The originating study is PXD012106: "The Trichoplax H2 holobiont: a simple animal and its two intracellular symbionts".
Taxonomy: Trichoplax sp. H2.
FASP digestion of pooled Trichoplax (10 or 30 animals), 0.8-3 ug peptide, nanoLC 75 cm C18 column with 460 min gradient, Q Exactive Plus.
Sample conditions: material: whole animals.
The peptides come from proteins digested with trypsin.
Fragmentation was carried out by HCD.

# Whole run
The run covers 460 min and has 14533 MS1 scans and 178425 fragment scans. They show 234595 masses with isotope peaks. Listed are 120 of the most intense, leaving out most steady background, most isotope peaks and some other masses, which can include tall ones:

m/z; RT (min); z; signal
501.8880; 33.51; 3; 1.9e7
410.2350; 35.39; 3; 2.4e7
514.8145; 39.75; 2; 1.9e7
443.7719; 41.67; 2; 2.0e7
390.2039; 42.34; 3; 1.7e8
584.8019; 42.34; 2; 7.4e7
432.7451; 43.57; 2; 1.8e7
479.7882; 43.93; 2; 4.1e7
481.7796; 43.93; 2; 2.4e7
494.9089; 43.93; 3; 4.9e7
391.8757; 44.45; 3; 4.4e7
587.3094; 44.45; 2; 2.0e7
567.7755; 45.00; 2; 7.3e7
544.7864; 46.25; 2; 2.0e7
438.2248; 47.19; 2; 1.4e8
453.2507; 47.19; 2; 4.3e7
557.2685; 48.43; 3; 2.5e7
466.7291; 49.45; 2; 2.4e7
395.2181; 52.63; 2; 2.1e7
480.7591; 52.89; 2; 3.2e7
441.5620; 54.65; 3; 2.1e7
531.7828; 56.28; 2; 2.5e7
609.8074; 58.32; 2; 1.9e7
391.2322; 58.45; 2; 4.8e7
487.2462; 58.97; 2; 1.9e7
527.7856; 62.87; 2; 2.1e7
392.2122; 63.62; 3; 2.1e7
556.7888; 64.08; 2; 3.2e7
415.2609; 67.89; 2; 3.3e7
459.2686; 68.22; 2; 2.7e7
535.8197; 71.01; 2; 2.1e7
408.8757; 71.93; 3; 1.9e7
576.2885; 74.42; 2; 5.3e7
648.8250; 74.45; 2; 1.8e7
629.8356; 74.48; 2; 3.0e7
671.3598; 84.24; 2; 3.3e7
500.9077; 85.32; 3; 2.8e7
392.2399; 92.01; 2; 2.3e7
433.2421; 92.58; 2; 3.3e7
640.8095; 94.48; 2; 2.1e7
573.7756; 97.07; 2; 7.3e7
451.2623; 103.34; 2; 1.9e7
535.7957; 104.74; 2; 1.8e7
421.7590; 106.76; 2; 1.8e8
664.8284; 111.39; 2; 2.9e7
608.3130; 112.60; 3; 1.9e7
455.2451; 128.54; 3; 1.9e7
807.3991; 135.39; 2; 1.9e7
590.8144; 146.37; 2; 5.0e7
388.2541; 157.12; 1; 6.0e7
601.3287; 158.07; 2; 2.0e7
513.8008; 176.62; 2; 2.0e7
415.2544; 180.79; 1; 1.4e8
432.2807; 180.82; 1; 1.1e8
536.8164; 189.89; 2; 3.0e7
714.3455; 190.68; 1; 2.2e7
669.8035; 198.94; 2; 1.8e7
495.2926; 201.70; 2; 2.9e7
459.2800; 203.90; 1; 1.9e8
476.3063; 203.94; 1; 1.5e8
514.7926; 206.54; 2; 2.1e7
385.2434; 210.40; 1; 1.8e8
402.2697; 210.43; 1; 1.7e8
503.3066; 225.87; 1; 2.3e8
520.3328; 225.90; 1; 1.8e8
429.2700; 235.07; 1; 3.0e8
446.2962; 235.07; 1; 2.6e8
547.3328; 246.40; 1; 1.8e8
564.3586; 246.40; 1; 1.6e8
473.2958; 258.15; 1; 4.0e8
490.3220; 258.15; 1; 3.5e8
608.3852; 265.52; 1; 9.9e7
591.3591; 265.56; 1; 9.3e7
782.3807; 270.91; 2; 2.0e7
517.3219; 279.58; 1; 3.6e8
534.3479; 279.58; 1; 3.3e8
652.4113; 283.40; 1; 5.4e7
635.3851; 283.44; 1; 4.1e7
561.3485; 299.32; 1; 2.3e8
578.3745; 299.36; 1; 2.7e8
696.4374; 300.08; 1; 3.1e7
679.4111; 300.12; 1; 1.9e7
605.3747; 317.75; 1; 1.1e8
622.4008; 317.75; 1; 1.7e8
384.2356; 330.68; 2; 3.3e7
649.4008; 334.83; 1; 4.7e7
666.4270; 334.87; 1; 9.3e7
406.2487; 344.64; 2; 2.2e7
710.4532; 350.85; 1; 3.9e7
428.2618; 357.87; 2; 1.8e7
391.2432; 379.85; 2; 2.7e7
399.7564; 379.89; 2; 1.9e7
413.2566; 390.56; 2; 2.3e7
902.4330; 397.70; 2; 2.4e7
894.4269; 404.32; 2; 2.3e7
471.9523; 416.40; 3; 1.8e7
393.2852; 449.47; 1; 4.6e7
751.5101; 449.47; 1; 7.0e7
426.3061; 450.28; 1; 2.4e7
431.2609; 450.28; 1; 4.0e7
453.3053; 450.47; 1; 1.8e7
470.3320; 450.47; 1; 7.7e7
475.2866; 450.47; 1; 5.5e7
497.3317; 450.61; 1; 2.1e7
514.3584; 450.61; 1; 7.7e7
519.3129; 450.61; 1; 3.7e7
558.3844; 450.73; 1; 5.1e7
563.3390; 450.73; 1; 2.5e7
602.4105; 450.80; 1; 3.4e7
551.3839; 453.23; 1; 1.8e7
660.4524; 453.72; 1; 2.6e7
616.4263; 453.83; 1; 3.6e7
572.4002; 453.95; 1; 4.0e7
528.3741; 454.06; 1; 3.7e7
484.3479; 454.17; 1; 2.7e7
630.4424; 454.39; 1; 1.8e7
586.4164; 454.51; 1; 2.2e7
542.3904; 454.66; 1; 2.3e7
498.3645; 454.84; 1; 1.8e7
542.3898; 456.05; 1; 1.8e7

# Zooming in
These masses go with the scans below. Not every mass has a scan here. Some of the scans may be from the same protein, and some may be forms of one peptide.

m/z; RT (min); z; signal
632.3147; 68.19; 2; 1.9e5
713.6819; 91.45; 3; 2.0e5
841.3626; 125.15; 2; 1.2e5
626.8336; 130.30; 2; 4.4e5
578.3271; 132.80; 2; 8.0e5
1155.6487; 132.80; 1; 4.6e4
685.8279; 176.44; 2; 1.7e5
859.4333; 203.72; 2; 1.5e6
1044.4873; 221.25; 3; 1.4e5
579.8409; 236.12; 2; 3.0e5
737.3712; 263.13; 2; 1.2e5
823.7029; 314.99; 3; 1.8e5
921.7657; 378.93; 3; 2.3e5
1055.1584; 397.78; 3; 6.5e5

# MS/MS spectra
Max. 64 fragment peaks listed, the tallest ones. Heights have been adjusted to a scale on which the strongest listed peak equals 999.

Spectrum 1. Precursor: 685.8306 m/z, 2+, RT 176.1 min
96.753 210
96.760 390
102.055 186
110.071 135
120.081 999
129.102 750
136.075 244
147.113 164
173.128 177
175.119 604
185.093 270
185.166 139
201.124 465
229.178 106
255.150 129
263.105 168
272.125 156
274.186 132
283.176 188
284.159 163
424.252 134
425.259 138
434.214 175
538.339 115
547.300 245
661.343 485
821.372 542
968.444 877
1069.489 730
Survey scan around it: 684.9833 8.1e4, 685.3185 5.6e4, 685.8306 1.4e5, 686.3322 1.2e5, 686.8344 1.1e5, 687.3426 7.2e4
Peak annotations: y1 (175.119), y2 (274.186), y3 (434.214), y4 (547.300), y5 (661.343), y6 (821.372), y7 (968.444), y8 (1069.489), b2 (201.124), b3-H2O (284.159), a2 (173.128), immonium F (120.081)
Top candidate: LSTTFC(+57.02)NLC(+57.02)VR
Probability correct: 99%
Source protein: Peflin (TRIADDRAFT_21717, B3RQA5, Trichoplax adhaerens)

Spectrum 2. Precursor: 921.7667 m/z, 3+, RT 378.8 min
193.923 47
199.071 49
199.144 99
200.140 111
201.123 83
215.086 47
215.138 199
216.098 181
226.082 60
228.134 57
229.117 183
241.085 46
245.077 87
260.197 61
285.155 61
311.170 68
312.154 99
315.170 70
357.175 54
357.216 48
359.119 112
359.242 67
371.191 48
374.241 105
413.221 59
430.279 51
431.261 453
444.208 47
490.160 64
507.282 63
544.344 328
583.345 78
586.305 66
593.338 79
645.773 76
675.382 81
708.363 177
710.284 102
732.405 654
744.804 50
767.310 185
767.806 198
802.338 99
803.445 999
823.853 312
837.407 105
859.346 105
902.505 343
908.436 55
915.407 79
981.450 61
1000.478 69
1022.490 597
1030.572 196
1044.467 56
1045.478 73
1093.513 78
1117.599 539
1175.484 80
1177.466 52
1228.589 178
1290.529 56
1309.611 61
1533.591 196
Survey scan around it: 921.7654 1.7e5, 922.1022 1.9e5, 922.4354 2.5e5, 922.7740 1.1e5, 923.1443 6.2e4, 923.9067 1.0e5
Peak annotations: y2 (260.197), y3 (374.241), y4 (431.261), y5 (544.344), y6 (675.382), y7 (732.405), y8 (803.445), y9 (902.505), y10 (1030.572), y11 (1117.599), b2 (215.138), b4 (444.208), b8 (915.407), b9 (1044.467), b10 (1175.484), b11 (1290.529), b11++ (645.773), b12++ (710.284), b13 (1533.591), b13++ (767.310), b14++ (823.853), y3-NH3 (357.216), y10-NH3++ (507.282), b3-H2O (311.170), b3-NH3 (312.154), int NL-CO (200.140), int LS (201.123), int TN (216.098), int NL (228.134), int ED (245.077), int IGN (285.155), int ENL (357.175), int DEN (359.119), int MDEN (490.160), b13++ 13C (767.806), b9 13C (1045.478)
Top candidate: ITNDAREDEMDENLSQVAGMIGNLK
Probability correct: 99%
Source protein: Synaptosomal-associated protein (TRIADDRAFT_63490, B3RKY2, Trichoplax adhaerens)

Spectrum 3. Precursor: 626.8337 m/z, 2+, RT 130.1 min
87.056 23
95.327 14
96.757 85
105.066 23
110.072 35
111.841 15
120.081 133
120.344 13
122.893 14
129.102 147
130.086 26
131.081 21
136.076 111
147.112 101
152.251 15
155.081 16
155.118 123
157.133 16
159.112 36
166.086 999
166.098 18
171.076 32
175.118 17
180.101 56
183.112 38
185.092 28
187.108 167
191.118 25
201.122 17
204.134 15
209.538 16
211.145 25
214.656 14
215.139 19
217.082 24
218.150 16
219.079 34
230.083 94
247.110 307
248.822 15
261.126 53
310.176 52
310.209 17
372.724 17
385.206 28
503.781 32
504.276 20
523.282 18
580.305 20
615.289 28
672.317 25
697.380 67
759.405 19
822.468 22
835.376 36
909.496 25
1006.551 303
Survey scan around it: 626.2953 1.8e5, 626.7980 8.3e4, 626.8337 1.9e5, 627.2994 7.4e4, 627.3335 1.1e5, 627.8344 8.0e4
Peak annotations: y1 (147.112), y2 (310.176), y4 (523.282), y7 (822.468), y8 (909.496), y9 (1006.551), y9++ (503.781), b2 (247.110), y1-H2O (129.102), y1-NH3 (130.086), b2-CH4SO (183.112), int PSTV (385.206), immonium N (87.056), immonium Y (136.076)
Top candidate: VM(+15.99)PSTVVNVYK
Probability correct: 99%
Source protein: Beta-hexosaminidase (TRIADDRAFT_30868, B3S8D4, Trichoplax adhaerens)

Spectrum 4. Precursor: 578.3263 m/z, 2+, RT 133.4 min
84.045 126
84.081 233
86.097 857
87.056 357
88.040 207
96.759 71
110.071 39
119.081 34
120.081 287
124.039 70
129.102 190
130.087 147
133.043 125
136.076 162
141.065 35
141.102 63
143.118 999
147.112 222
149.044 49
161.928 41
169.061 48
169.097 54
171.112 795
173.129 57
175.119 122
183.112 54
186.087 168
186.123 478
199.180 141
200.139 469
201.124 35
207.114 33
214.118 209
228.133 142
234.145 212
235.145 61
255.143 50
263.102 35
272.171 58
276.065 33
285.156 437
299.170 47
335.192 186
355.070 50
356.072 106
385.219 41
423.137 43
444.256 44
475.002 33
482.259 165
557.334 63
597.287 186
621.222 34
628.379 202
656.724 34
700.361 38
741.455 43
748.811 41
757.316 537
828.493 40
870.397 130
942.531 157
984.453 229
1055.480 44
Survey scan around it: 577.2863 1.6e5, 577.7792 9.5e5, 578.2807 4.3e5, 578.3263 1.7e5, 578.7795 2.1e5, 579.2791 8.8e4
Peak annotations: y1 (175.119), y2 (272.171), y4 (444.256), y5 (557.334), y6 (628.379), y7 (741.455), y8 (828.493), y9 (942.531), b2 (214.118), y2-NH3 (255.143), a1 (87.056), a2 (186.123), immonium L/I (86.097)
Top candidate: NVNSIALATPR
Probability correct: 99%
Source protein: Beta-hexosaminidase (TRIADDRAFT_30868, B3S8D4, Trichoplax adhaerens)

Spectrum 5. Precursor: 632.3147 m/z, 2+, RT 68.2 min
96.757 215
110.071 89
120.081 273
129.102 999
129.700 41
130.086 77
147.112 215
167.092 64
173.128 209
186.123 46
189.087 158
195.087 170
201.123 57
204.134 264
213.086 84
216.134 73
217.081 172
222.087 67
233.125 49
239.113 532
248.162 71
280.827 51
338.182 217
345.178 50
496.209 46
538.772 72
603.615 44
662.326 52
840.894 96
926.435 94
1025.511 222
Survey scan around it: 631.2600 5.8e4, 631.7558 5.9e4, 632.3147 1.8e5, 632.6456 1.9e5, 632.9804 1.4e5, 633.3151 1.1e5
Peak annotations: y1 (147.112), y2 (248.162), y6 (662.326), y8 (926.435), y9 (1025.511), b2 (239.113), b3 (338.182), y1-H2O (129.102), y1-NH3 (130.086), immonium H (110.071)
Top candidate: THVYTADDITK
Probability correct: 99%
Source protein: Beta-hexosaminidase (TRIADDRAFT_30868, B3S8D4, Trichoplax adhaerens)

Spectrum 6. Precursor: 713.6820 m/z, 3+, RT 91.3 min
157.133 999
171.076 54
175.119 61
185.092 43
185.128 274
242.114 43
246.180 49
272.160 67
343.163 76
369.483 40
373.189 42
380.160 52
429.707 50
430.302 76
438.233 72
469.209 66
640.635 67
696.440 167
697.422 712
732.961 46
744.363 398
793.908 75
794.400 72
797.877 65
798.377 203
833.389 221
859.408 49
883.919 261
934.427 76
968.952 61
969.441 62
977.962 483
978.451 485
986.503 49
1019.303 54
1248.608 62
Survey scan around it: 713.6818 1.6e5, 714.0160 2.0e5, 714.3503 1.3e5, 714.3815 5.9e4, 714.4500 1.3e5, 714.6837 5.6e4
Peak annotations: y1 (175.119), y6 (744.363), y7++ (429.707), y8 (986.503), y10 (1248.608), y14++ (797.877), y15++ (833.389), y16++ (883.919), y18++ (977.962), b2 (185.128), b3 (272.160), y18-H2O++ (968.952), y18-NH3++ (969.441), a2 (157.133)
Top candidate: ALSTTASTASFDKNPQSQER
Probability correct: 99%
Source protein: Selenocysteine-specific elongation factor (TRIADDRAFT_49699, B3RLT0, Trichoplax adhaerens)

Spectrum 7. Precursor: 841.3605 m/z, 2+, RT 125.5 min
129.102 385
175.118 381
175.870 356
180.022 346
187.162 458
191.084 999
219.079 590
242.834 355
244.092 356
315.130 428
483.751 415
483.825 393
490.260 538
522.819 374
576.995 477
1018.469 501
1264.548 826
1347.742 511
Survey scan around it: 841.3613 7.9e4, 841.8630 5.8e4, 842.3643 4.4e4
Peak annotations: y4 (490.260), y9 (1018.469), y11 (1264.548), b2 (219.079), y1-H2O (129.102), a2 (191.084), int AQD (315.130)
Top candidate: SMAQDMGNELDTQNK
Probability correct: 90%
Source protein: Synaptosomal-associated protein (TRIADDRAFT_63490, B3RKY2, Trichoplax adhaerens)

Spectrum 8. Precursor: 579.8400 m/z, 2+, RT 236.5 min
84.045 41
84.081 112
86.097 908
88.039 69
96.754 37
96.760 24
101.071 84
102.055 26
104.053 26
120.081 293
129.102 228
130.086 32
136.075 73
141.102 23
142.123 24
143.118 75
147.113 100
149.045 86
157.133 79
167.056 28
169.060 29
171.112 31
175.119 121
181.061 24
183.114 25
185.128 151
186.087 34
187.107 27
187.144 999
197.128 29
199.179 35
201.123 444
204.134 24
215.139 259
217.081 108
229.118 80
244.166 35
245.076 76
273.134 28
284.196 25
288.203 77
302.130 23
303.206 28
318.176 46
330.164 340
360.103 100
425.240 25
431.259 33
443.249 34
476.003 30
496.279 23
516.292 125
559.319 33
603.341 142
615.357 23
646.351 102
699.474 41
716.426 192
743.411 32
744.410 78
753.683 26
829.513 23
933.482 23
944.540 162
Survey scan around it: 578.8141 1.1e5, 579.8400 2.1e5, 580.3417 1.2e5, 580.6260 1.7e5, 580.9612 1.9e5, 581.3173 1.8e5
Peak annotations: y1 (147.113), y3 (318.176), y4 (431.259), y6 (603.341), y7 (716.426), y8 (829.513), y9 (944.540), b2 (215.139), b3 (330.164), b4 (443.249), y1-H2O (129.102), y1-NH3 (130.086), b2-H2O (197.128), b4-H2O (425.240), a2 (187.144), int LG-CO (143.118), int AL-CO (157.133), int LG (171.112), int AL (185.128), int LD-CO (201.123), int LD (229.118), immonium K-NH3 (84.081), immonium L/I (86.097), immonium D (88.039)
Top candidate: TLDIITALGNK
Probability correct: 99%
Source protein: Fibrinogen C-terminal domain-containing protein (TRIADDRAFT_59915, B3S6S9, Trichoplax adhaerens)

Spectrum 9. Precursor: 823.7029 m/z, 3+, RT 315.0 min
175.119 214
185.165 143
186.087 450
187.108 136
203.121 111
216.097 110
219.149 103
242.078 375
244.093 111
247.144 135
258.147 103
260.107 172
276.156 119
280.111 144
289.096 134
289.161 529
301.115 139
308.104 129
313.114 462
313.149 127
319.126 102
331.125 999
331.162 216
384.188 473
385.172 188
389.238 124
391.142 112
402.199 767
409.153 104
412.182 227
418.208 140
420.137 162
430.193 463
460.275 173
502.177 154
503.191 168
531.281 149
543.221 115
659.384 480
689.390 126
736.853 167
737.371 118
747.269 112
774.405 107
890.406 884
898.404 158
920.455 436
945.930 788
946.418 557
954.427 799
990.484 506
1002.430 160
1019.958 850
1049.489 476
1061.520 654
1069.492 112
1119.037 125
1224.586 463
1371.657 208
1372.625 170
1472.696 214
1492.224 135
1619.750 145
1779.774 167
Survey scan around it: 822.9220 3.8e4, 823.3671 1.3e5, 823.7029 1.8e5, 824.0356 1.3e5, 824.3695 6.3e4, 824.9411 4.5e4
Peak annotations: nothing assigned
Top candidate: no peptide assigned

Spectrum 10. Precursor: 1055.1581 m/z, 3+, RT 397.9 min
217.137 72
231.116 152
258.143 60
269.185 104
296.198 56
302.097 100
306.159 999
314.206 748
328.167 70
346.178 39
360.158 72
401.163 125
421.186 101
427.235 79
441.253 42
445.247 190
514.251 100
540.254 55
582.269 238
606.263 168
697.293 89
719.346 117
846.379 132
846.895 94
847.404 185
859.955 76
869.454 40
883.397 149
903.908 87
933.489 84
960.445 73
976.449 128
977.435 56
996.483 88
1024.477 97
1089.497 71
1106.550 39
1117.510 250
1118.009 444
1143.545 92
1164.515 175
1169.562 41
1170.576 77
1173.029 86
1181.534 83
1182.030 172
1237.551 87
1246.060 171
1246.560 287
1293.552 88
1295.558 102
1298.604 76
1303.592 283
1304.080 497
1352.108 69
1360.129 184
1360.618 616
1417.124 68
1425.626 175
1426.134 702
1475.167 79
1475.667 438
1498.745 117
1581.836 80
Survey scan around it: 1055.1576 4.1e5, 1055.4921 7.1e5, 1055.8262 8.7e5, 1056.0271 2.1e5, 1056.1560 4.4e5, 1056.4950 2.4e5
Peak annotations: y2 (306.159), y3 (421.186), y5 (606.263), y6 (719.346), y7 (847.404), y8 (976.449), y10 (1164.515), y11 (1293.552), y15++ (903.908), y16++ (960.445), y17++ (1024.477), y19++ (1117.510), y20++ (1181.534), y21++ (1246.060), y24++ (1425.626), y25++ (1475.167), b3 (314.206), b4 (445.247), y20-NH3++ (1173.029), y21-NH3++ (1237.551), y24-NH3++ (1417.124), b3-H2O (296.198), b4-H2O (427.235), int VM (231.116), int MLD (360.158), y19++ 13C (1118.009), y20++ 13C (1182.030), y21++ 13C (1246.560)
Top candidate: TLVMLDEQGEQLDRIEEGMEQINADMR
Probability correct: 99%
Source protein: Synaptosomal-associated protein (TRIADDRAFT_63490, B3RKY2, Trichoplax adhaerens)

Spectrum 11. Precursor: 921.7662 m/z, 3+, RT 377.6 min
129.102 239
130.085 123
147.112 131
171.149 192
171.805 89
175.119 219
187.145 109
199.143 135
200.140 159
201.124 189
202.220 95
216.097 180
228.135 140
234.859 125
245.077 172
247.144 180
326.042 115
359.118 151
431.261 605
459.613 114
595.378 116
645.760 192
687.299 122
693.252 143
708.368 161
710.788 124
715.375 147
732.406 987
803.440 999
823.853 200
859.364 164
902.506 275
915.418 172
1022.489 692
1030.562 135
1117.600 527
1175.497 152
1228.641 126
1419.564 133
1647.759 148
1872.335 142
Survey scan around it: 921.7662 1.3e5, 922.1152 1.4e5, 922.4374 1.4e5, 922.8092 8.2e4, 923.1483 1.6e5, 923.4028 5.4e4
Same precursor as scan 2. Recurring here: scan 2's b11++, b14++, y4, y7, y8, y9, y10 and y11.
Peak annotations: y1 (147.112), y4 (431.261), y7 (732.406), y8 (803.440), y9 (902.506), y10 (1030.562), y11 (1117.600), b8 (915.418), b10 (1175.497), b11++ (645.760), b12 (1419.564), b14++ (823.853), y1-H2O (129.102), y1-NH3 (130.085), y7-NH3 (715.375), a2 (187.145), int NL-CO (200.140), int LS (201.124), int TN (216.097), int NL (228.135), int ED (245.077), int DEN (359.118)
Top candidate: ITNDAREDEMDENLSQVAGMIGNLK
Probability correct: 90%
Source protein: Synaptosomal-associated protein (TRIADDRAFT_63490, B3RKY2, Trichoplax adhaerens)

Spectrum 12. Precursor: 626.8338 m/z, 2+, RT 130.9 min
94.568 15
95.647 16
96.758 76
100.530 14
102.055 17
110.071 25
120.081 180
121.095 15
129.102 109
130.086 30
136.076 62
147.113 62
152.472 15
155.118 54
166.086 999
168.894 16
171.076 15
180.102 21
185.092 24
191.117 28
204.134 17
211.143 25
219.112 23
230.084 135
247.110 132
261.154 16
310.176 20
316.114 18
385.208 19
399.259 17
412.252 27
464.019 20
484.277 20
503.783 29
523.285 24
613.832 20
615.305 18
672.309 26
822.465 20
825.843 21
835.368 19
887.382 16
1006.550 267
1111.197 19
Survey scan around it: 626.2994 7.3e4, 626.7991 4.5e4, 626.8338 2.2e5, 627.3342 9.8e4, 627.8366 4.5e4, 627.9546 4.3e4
The same precursor as scan 3. Recurring here: scan 3's b2, y1, y2, y4, y7, y9 and y9++.
Peak annotations: y1 (147.113), y2 (310.176), y4 (523.285), y7 (822.465), y9 (1006.550), y9++ (503.783), b2 (247.110), y1-H2O (129.102), y1-NH3 (130.086), a2 (219.112), int PSTV (385.208), int VVNV (412.252), int PSTVV (484.277), immonium Y (136.076)
Top candidate: VM(+15.99)PSTVVNVYK
Probability correct: 99%
Source protein: Beta-hexosaminidase (TRIADDRAFT_30868, B3S8D4, Trichoplax adhaerens)

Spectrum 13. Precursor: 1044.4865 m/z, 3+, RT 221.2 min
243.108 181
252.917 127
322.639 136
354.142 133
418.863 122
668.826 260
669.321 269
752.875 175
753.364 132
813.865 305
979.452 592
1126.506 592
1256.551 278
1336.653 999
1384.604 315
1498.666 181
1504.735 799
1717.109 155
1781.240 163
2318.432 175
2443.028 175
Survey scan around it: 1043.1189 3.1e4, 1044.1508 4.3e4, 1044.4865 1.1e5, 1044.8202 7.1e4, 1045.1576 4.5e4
Peak annotations: y9 (979.452), y10 (1126.506), y12 (1336.653), y12++ (668.826), y14 (1504.735), y14++ (752.875), b11 (1256.551), b12 (1384.604), b13 (1498.666), b14++ (813.865), int QN (243.108)
Top candidate: DTWGEREDGPIQNQPAPIFTNTGTSQDR isolated at M+1
Probability correct: 90%
Source protein: Synaptosomal-associated protein (TRIADDRAFT_63490, B3RKY2, Trichoplax adhaerens)

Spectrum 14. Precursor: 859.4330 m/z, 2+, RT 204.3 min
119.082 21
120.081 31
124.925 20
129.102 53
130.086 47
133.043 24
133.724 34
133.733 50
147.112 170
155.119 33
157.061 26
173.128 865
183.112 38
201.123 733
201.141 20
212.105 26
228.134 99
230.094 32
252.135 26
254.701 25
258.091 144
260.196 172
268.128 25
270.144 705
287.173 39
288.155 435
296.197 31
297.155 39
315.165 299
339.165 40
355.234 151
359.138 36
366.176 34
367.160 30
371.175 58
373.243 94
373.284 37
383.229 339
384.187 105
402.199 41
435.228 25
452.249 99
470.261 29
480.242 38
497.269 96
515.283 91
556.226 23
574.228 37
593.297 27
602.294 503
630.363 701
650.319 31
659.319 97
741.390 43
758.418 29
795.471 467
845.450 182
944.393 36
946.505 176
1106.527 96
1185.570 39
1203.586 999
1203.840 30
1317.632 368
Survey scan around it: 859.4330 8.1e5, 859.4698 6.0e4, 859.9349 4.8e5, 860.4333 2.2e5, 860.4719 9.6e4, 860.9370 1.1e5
Peak annotations: y1 (147.112), y2 (260.196), y3 (373.284), y5 (630.363), y6 (758.418), y7 (845.450), y8 (946.505), y9 (1106.527), y10 (1203.586), y10++ (602.294), y11 (1317.632), y11++ (659.319), b2 (201.123), b3 (288.155), b5 (515.283), b11 (1185.570), y1-H2O (129.102), y1-NH3 (130.086), y6-NH3 (741.390), y10-H2O++ (593.297), y11-H2O++ (650.319), b2-H2O (183.112), b3-H2O (270.144), b4-H2O (383.229), b5-H2O (497.269), a2 (173.128), int NP (212.105), int IN (228.134), int PC(+57.02)-CO (230.094), int PC(+57.02) (258.091), int SIN-H2O (297.155), int SIN (315.165), int PC(+57.02)T (359.138), int PC(+57.02)I (371.175), int PC(+57.02)TSQ (574.228), immonium C(cam) (133.043)
Top candidate: SLSINPC(+57.02)TSQPC(+57.02)ILK
Probability correct: 99%
Source protein: MD-2-related lipid-recognition domain-containing protein (TRIADDRAFT_37155, B3RMY9, Trichoplax adhaerens)

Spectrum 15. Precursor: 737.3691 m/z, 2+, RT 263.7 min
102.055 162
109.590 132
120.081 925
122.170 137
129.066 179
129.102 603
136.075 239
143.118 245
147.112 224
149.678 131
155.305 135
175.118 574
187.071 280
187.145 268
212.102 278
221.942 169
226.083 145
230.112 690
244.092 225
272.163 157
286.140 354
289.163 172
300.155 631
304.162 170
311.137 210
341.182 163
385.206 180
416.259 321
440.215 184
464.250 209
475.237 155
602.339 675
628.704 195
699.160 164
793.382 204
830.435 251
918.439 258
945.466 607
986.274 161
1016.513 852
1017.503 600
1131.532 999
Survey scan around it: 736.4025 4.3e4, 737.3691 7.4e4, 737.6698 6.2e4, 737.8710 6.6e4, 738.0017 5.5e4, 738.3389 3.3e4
Peak annotations: y1 (175.118), y4 (416.259), y5 (602.339), y8 (945.466), y9 (1016.513), y10 (1131.532), b2 (129.066), b3 (230.112), b3-H2O (212.102), b5-H2O (440.215), int LDA (300.155), immonium E (102.055)
Top candidate: GATLDADEVWGALR
Probability correct: 99%
Source protein: Beta-hexosaminidase (TRIADDRAFT_30868, B3S8D4, Trichoplax adhaerens)

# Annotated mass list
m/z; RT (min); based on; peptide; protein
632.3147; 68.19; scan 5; THVYTADDITK; Beta-hexosaminidase (B3S8D4)
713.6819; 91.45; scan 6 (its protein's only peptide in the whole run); ALSTTASTASFDKNPQSQER; Selenocysteine-specific elongation factor (B3RLT0) (rests on one peptide)
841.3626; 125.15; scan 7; SMAQDMGNELDTQNK; Synaptosomal-associated protein (B3RKY2)
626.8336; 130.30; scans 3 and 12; VM(+15.99)PSTVVNVYK; Beta-hexosaminidase (B3S8D4)
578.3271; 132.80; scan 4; NVNSIALATPR; Beta-hexosaminidase (B3S8D4)
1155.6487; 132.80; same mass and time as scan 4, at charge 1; NVNSIALATPR; Beta-hexosaminidase (B3S8D4)
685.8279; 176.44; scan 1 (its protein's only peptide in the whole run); LSTTFC(+57.02)NLC(+57.02)VR; Peflin (B3RQA5) (rests on one peptide)
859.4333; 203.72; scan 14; SLSINPC(+57.02)TSQPC(+57.02)ILK; MD-2-related lipid-recognition domain-containing protein (B3RMY9)
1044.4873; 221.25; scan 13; DTWGEREDGPIQNQPAPIFTNTGTSQDR isolated at M+1; Synaptosomal-associated protein (B3RKY2)
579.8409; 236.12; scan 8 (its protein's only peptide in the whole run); TLDIITALGNK; Fibrinogen C-terminal domain-containing protein (B3S6S9) (rests on one peptide)
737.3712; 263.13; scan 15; GATLDADEVWGALR; Beta-hexosaminidase (B3S8D4)
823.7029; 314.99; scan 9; unassigned; -
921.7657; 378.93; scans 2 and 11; ITNDAREDEMDENLSQVAGMIGNLK; Synaptosomal-associated protein (B3RKY2)
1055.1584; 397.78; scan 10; TLVMLDEQGEQLDRIEEGMEQINADMR; Synaptosomal-associated protein (B3RKY2)

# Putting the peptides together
- Scans 2, 7, 10, 11 and 13: 4 peptides of Synaptosomal-associated protein (TRIADDRAFT_63490, B3RKY2, Trichoplax adhaerens). These scans cover residues 46-72, 106-133 and 139-178 of its 208 residues.
- Scans 3, 4, 5, 12 and 15: 4 peptides of Beta-hexosaminidase (TRIADDRAFT_30868, B3S8D4, Trichoplax adhaerens). These scans cover residues 122-135, 230-240, 382-392 and 484-494 of its 525 residues.